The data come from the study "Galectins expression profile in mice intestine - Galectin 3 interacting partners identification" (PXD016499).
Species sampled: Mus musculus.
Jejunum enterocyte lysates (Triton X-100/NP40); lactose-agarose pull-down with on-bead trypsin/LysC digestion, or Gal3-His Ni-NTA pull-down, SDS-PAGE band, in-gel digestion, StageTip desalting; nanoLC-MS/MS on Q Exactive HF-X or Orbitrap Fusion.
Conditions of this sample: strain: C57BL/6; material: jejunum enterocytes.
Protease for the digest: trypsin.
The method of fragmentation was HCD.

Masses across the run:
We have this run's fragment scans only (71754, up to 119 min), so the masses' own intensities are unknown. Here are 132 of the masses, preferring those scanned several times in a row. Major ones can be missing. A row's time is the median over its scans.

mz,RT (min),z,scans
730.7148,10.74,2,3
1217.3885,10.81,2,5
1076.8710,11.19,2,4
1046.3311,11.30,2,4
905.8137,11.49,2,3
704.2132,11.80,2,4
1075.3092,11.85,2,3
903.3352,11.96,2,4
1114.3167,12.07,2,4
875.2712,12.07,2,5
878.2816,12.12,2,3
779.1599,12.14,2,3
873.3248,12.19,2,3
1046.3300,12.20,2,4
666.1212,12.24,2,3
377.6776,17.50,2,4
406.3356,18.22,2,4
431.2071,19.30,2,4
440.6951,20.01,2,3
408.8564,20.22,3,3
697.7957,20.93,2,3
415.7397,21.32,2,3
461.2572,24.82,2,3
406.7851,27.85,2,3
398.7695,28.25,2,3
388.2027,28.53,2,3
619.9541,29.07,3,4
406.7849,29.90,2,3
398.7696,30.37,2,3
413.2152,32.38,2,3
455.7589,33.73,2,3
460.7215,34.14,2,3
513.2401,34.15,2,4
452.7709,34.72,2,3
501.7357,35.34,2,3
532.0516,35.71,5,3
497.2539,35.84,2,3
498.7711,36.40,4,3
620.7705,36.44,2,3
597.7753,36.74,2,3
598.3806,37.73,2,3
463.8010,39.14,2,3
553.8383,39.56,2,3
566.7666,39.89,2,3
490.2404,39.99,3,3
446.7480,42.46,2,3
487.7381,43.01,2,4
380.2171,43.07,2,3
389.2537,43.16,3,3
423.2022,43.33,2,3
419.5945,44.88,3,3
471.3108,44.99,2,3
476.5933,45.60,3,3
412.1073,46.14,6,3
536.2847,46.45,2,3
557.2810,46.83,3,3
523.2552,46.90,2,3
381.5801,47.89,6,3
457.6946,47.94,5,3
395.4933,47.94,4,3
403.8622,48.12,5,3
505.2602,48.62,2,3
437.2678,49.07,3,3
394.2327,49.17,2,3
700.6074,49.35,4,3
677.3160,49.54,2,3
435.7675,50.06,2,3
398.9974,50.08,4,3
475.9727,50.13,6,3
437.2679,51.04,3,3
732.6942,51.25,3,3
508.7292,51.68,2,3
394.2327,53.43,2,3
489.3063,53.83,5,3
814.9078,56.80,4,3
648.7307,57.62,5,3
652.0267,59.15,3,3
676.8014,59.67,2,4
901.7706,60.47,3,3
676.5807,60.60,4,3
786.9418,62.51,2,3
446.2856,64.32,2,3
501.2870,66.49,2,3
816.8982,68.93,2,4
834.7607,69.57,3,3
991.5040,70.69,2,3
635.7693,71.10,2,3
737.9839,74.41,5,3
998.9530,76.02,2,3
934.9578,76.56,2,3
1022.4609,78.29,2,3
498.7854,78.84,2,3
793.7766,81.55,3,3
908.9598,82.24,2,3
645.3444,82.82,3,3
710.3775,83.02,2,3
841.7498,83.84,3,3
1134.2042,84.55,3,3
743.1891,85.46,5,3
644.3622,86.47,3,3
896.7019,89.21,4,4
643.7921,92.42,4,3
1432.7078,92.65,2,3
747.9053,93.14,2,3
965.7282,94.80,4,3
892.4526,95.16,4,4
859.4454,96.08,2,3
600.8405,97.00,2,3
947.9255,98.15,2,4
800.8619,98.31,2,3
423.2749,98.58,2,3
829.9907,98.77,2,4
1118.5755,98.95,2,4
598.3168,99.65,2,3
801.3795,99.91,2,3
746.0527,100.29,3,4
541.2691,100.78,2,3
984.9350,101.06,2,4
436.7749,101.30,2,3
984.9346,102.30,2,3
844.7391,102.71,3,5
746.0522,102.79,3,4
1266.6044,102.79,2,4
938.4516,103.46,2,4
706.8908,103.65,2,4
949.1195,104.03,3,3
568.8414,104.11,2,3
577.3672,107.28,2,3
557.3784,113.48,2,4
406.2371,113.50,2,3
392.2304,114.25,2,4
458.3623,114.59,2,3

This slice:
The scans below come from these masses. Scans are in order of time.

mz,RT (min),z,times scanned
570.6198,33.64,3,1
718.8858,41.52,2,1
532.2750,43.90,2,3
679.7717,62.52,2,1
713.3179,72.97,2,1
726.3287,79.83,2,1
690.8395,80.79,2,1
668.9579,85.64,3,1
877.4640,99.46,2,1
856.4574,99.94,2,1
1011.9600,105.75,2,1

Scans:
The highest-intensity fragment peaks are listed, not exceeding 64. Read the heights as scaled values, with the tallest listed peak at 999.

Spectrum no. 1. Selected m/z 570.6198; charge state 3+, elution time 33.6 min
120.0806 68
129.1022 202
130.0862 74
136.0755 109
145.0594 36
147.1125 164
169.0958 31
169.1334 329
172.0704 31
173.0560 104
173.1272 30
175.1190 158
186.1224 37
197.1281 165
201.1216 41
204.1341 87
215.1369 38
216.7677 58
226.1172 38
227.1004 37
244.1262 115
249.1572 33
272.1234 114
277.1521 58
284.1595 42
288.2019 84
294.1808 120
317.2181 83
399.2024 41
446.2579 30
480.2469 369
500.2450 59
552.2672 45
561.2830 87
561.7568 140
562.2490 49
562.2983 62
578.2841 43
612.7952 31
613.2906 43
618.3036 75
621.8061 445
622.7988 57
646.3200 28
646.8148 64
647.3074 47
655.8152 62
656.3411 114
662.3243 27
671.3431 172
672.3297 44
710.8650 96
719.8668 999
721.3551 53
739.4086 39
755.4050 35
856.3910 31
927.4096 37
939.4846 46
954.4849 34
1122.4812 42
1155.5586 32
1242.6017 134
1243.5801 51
Ions assigned: {"y1": 147.1125, "y2": 204.1341, "y3": 317.2181, "y4": 446.2579, "y6": 739.4086, "y8": 939.4846, "y10": 1155.5586, "y10²⁺": 578.2841, "y11": 1242.6017, "y11²⁺": 621.8061, "y12²⁺": 671.3431, "y13²⁺": 719.8668, "y13³⁺": 480.2469, "b2": 173.0560, "b3": 272.1234, "y1-H2O": 129.1022, "y1-NH3": 130.0862, "y2-H2O": 186.1224, "y11-H2O²⁺": 612.7952, "y11-NH3²⁺": 613.2906, "y12-H2O²⁺": 662.3243, "y13-H2O²⁺": 710.8650, "a2": 145.0594, "a3": 244.1262, "int(VP-CO)": 169.1334, "int(VP)": 197.1281, "int(PVS)": 284.1595}
Shortlist:
1. DGVPVSSEAERHELGK [99%]

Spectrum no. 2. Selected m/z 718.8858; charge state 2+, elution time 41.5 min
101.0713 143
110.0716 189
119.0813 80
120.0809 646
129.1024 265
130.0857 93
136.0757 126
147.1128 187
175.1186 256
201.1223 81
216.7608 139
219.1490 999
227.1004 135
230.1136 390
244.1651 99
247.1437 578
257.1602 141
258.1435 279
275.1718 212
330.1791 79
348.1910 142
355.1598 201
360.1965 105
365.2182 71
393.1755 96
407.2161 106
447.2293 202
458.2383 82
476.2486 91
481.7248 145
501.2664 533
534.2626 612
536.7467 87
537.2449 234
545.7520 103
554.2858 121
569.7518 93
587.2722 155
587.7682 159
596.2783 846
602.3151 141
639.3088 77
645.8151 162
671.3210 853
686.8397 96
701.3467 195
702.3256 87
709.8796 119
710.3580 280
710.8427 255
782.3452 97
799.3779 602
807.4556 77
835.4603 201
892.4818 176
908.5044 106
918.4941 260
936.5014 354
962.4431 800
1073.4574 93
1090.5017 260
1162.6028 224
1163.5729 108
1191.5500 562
Ions assigned: {"y1": 147.1128, "y2": 275.1718, "y4": 501.2664, "y5": 602.3151, "b3": 407.2161, "b4": 554.2858, "b7": 835.4603, "b8": 936.5014, "b10": 1162.6028, "y1-H2O": 129.1024, "y1-NH3": 130.0857, "y2-H2O": 257.1602, "y2-NH3": 258.1435, "b8-H2O": 918.4941, "p-H2O²⁺": 709.8796, "int(PEQ)": 355.1598, "imm(Q)": 101.0713, "imm(H)": 110.0716, "imm(F)": 120.0809}
Shortlist:
1. (ac)-AHRFPALTPEQK [99%]

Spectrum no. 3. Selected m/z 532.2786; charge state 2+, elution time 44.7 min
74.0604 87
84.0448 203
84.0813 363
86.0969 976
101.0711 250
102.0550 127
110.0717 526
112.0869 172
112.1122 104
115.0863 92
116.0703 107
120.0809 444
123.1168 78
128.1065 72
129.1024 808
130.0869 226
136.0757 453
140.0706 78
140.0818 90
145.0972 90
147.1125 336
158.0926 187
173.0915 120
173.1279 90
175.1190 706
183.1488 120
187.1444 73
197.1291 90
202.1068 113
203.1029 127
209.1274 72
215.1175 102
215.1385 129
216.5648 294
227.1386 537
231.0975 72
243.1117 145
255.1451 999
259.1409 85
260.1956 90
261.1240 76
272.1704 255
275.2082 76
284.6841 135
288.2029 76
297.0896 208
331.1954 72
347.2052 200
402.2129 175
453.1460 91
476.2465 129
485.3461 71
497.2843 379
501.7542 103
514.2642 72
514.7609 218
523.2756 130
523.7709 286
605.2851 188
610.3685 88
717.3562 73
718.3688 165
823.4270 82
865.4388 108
Ions assigned: {"y1": 175.1190, "y3": 347.2052, "y4": 476.2465, "y5": 605.2851, "y6": 718.3688, "y7": 865.4388, "b5": 717.3562, "y1-NH3": 158.0926, "y2-NH3": 259.1409, "p-H2O²⁺": 523.2756, "p-NH3²⁺": 523.7709, "imm(T)": 74.0604, "imm(E-H2O)": 84.0448, "imm(L/I)": 86.0969, "imm(E)": 102.0550, "imm(R-NH3)": 112.0869, "imm(F)": 120.0809}
Shortlist:
1. (ac)-RFLEEATR [85%]

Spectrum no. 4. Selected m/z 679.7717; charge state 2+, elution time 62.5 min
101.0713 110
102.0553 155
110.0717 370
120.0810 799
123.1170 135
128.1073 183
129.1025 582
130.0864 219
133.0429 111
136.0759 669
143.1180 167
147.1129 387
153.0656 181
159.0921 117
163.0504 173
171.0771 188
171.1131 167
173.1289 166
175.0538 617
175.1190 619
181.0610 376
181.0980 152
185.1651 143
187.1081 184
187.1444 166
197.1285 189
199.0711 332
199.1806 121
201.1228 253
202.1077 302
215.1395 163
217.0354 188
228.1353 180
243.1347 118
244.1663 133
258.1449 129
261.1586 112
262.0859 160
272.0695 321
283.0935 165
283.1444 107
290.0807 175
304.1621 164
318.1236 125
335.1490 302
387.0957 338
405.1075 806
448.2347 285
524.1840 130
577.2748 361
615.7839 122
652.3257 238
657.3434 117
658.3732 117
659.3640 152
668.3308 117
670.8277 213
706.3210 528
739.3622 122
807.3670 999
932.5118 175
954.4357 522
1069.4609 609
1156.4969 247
Ions assigned: {"y1": 175.1190, "y2": 335.1490, "y3": 448.2347, "y4": 577.2748, "y5": 706.3210, "y6": 807.3670, "y7": 954.4357, "y8": 1069.4609, "y9": 1156.4969, "b2": 290.0807, "b3": 405.1075, "y2-NH3": 318.1236, "b2-H2O": 272.0695, "b3-H2O": 387.0957, "a1": 175.0538, "a2": 262.0859, "int(EI-CO)": 215.1395, "int(EI)": 243.1347, "imm(E)": 102.0553, "imm(F)": 120.0810, "imm(C(cam))": 133.0429}
Shortlist:
1. (ac)-C(cam)SDFTEEIC(cam)R [90%]

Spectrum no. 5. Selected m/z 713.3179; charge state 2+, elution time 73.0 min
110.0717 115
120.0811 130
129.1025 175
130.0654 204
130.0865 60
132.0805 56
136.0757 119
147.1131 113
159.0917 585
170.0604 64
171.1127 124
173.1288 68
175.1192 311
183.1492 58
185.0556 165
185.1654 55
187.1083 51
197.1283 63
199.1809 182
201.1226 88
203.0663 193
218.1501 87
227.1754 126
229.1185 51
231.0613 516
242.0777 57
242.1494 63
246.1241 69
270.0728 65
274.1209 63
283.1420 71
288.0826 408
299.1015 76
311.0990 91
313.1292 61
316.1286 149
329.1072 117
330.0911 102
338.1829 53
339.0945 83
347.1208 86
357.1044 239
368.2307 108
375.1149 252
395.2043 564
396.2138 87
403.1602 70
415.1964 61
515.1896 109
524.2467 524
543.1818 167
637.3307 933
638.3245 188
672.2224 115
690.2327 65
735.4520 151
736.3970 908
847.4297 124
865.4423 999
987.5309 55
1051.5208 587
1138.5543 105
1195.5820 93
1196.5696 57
Ions assigned: {"y1": 175.1192, "y2": 338.1829, "y3": 395.2043, "y4": 524.2467, "y5": 637.3307, "y6": 736.3970, "y7": 865.4423, "y8": 1051.5208, "y9": 1138.5543, "y10": 1195.5820, "b2": 231.0613, "b3": 288.0826, "b4": 375.1149, "b6": 690.2327, "y7-H2O": 847.4297, "b3-H2O": 270.0728, "b4-H2O": 357.1044, "b5-H2O": 543.1818, "b6-H2O": 672.2224, "a2": 203.0663, "a4": 347.1208, "int(EV-CO)": 201.1226, "int(EV)": 229.1185, "int(SW-CO)": 246.1241, "int(SW)": 274.1209, "int(WE)": 316.1286, "int(SWE)": 403.1602, "int(WEV)": 415.1964, "imm(Y)": 136.0757, "imm(W)": 159.0917}
Shortlist:
1. DDGSWEVIEGYR [99%]

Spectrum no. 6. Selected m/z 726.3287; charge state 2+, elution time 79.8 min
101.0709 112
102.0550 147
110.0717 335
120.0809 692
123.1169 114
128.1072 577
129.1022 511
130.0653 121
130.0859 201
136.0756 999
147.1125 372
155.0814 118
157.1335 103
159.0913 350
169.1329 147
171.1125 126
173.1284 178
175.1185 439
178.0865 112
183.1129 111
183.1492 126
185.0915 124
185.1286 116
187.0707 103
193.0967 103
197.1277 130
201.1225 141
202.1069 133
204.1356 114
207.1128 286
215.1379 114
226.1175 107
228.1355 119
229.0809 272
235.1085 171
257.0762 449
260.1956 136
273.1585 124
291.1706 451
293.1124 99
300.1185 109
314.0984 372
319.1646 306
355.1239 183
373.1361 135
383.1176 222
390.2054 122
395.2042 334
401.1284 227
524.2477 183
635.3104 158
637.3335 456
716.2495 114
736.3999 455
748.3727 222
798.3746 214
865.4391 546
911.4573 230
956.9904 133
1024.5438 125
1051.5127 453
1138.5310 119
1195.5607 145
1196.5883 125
Relative to scan 5, the neutral mass is about 26.02 Da heavier. Recurring here: scan 5's y3, y4, y5, y6, y7, y8, y9 and y10. Moved by the same mass: scan 5's b2 to 257.0762, b3 to 314.0984, b4 to 401.1284, b6 to 716.2495.
Ions assigned: {"y1": 175.1185, "y3": 395.2042, "y4": 524.2477, "y5": 637.3335, "y6": 736.3999, "y7": 865.4391, "y8": 1051.5127, "y9": 1138.5310, "y10": 1195.5607, "b2": 257.0762, "b3": 314.0984, "b4": 401.1284, "b6": 716.2495, "b4-H2O": 383.1176, "a2": 229.0809, "a4": 373.1361, "int(EG)": 187.0707, "imm(E)": 102.0550, "imm(Y)": 136.0756, "imm(W)": 159.0913}
Shortlist:
1. (+26)-DDGSWEVIEGYR [85%]

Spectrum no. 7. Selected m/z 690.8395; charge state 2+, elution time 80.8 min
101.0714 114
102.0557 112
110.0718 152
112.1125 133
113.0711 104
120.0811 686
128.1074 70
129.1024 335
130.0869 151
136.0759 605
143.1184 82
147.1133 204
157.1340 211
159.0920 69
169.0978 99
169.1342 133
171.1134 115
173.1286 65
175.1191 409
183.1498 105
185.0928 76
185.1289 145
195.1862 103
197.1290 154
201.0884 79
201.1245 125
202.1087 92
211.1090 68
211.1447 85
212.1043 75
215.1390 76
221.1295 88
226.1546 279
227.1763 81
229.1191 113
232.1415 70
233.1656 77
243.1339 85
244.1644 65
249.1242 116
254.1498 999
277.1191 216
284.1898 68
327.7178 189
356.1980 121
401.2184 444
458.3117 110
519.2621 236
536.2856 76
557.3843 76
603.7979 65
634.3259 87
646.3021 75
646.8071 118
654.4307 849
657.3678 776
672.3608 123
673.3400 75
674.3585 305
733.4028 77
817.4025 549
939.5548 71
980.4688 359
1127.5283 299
Ions assigned: {"y1": 175.1191, "y2": 232.1415, "y7": 657.3678, "y8": 817.4025, "y9": 980.4688, "y10": 1127.5283, "b2": 254.1498, "b3": 401.2184, "a1": 112.1125, "a2": 226.1546, "int(LG-CO)": 143.1184, "int(AL-CO)": 157.1340, "int(LG)": 171.1134, "int(AL)": 185.1289, "imm(F)": 120.0811, "imm(Y)": 136.0759}
Shortlist:
1. (+26)-INFYC(cam)PGSALGR [85%]

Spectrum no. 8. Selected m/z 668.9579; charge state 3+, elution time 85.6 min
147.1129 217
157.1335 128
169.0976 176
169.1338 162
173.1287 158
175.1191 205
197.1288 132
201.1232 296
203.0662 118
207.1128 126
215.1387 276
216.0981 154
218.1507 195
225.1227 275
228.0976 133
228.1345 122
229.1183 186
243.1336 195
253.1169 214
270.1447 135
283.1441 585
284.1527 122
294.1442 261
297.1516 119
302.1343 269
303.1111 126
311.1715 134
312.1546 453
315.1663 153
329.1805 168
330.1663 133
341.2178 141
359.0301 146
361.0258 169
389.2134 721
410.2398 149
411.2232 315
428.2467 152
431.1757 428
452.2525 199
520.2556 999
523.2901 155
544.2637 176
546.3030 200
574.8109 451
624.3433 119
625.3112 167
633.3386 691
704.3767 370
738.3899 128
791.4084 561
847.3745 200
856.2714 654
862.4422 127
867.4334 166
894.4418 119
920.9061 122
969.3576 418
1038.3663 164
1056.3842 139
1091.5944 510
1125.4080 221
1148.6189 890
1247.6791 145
Ions assigned: {"y1": 147.1129, "y2": 218.1507, "y4": 389.2134, "y5": 520.2556, "y6": 633.3386, "y7": 704.3767, "y8": 791.4084, "y9": 862.4422, "b7": 856.2714, "b8": 969.3576, "b9": 1056.3842, "y2-NH3": 201.1232, "y3-NH3": 315.1663, "b10-H2O": 1125.4080, "a2": 283.1441, "int(MGN)": 303.1111}
Shortlist:
1. YFDSFGDLSSASAIMGNAK and an aluminium ion in place of three protons (+23.958 Da), position not fixed by the fragments [90%]

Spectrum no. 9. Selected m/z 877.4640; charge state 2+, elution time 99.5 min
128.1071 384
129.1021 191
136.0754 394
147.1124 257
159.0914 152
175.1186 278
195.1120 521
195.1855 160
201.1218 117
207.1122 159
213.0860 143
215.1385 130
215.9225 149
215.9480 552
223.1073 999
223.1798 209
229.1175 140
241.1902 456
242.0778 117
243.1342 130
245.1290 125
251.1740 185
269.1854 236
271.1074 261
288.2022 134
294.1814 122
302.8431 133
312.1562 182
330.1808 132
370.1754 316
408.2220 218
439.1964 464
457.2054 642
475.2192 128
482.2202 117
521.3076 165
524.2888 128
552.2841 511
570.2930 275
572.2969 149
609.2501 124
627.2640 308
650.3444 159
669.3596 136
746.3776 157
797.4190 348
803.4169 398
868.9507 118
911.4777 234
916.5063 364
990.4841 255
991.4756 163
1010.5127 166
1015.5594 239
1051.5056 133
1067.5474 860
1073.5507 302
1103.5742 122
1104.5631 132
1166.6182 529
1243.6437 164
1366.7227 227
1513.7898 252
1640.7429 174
Ions assigned: {"y1": 147.1124, "y2": 294.1814, "y3": 408.2220, "y4": 521.3076, "y5": 650.3444, "y6": 797.4190, "y8": 1010.5127, "y9": 1067.5474, "y10": 1166.6182, "y12": 1366.7227, "y13": 1513.7898, "b4": 475.2192, "b10": 1104.5631, "y1-H2O": 129.1021, "b2-H2O": 223.1073, "b3-H2O": 370.1754, "b4-H2O": 457.2054, "b5-H2O": 570.2930, "b6-H2O": 669.3596, "p-NH3²⁺": 868.9507}
Shortlist:
1. (ac)-TPFSLVGNVFELNFK [85%]

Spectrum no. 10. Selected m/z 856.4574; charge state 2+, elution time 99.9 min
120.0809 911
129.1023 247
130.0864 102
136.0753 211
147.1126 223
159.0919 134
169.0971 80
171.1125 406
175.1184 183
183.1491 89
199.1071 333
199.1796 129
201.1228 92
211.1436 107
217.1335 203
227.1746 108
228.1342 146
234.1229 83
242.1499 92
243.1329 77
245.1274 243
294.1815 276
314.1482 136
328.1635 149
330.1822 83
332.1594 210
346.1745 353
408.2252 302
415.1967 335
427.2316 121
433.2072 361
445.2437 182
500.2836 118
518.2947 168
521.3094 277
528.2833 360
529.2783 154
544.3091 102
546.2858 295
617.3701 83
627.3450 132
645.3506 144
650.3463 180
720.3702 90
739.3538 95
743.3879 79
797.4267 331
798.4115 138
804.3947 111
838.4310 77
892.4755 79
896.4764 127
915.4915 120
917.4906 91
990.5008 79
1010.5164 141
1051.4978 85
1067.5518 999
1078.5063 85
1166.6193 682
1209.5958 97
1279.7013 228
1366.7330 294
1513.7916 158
Against scan 9, this peptide measures about 42.01 Da lighter. Recurring here: that scan's y4, y5, y6, y8, y9, y10, y12 and y13. Shifted by that mass: scan 9's b4 to 433.2072.
Ions assigned: {"y1": 147.1126, "y2": 294.1815, "y3": 408.2252, "y4": 521.3094, "y5": 650.3463, "y6": 797.4267, "y7": 896.4764, "y8": 1010.5164, "y9": 1067.5518, "y10": 1166.6193, "y11": 1279.7013, "y12": 1366.7330, "y13": 1513.7916, "b2": 199.1071, "b3": 346.1745, "b4": 433.2072, "b5": 546.2858, "b6": 645.3506, "b9": 915.4915, "y1-H2O": 129.1023, "y1-NH3": 130.0864, "b3-H2O": 328.1635, "b4-H2O": 415.1967, "b5-H2O": 528.2833, "b6-H2O": 627.3450, "b8-H2O": 798.4115, "a2": 171.1125, "a5": 518.2947, "int(SL)": 201.1228, "int(PF-CO)": 217.1335, "int(LN)": 228.1342, "int(EL)": 243.1329, "int(PF)": 245.1274, "int(PFS-H2O)": 314.1482, "int(PFS)": 332.1594, "int(PFSL)": 445.2437, "int(PFSLV)": 544.3091, "imm(F)": 120.0809}
Shortlist:
1. TPFSLVGNVFELNFK [99%]

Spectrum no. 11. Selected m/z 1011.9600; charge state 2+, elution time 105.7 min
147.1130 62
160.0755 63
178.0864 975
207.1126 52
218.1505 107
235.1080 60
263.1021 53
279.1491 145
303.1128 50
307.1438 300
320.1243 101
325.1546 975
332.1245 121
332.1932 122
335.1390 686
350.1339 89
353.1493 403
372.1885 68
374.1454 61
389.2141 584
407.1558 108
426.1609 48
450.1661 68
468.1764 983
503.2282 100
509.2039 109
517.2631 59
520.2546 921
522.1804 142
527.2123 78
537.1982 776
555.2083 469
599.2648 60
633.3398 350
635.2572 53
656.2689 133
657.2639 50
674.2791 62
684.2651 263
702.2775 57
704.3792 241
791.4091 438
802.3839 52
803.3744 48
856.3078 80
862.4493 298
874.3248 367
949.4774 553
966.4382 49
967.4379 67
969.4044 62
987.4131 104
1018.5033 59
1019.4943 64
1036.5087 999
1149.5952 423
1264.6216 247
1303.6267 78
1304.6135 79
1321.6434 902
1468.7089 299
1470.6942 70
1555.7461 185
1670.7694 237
Relative to scan 8, the neutral mass is about 18.05 Da heavier. Recurring here: scan 8's y1, y2, y4, y5, y6, y7, y8 and y9. Shifted by that mass: scan 8's b7 to 874.3248, b8 to 987.4131.
Ions assigned: {"y1": 147.1130, "y2": 218.1505, "y3": 332.1932, "y4": 389.2141, "y5": 520.2546, "y6": 633.3398, "y7": 704.3792, "y8": 791.4091, "y9": 862.4493, "y10": 949.4774, "y11": 1036.5087, "y12": 1149.5952, "y13": 1264.6216, "y14": 1321.6434, "y15": 1468.7089, "y16": 1555.7461, "y17": 1670.7694, "b2": 353.1493, "b3": 468.1764, "b4": 555.2083, "b5": 702.2775, "b7": 874.3248, "b8": 987.4131, "y4-NH3": 372.1885, "y5-NH3": 503.2282, "y11-H2O": 1018.5033, "y14-H2O": 1303.6267, "y14-NH3": 1304.6135, "b2-H2O": 335.1390, "b3-H2O": 450.1661, "b4-H2O": 537.1982, "b5-H2O": 684.2651, "b7-H2O": 856.3078, "b8-H2O": 969.4044, "a1": 178.0864, "a2": 325.1546, "a4": 527.2123, "a5": 674.2791, "int(SF-CO)": 207.1126, "int(SF)": 235.1080, "int(FD)": 263.1021, "int(MGN)": 303.1128, "int(FGD)": 320.1243, "int(FDS-H2O)": 332.1245, "int(FDS)": 350.1339, "int(DSFG)": 407.1558}
Shortlist:
1. (ac)-YFDSFGDLSSASAIMGNAK [85%]

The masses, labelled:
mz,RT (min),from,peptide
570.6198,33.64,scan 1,DGVPVSSEAERHELGK
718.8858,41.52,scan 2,(ac)-AHRFPALTPEQK
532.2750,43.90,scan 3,(ac)-RFLEEATR
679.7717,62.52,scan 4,(ac)-C(cam)SDFTEEIC(cam)R
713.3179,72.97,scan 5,DDGSWEVIEGYR
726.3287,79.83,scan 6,(+26)-DDGSWEVIEGYR
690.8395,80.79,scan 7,(+26)-INFYC(cam)PGSALGR
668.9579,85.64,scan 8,"YFDSFGDLSSASAIMGNAK and an aluminium ion in place of three protons (+23.958 Da), position not fixed by the fragments"
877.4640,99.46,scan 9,(ac)-TPFSLVGNVFELNFK
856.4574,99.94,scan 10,TPFSLVGNVFELNFK
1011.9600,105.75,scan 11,(ac)-YFDSFGDLSSASAIMGNAK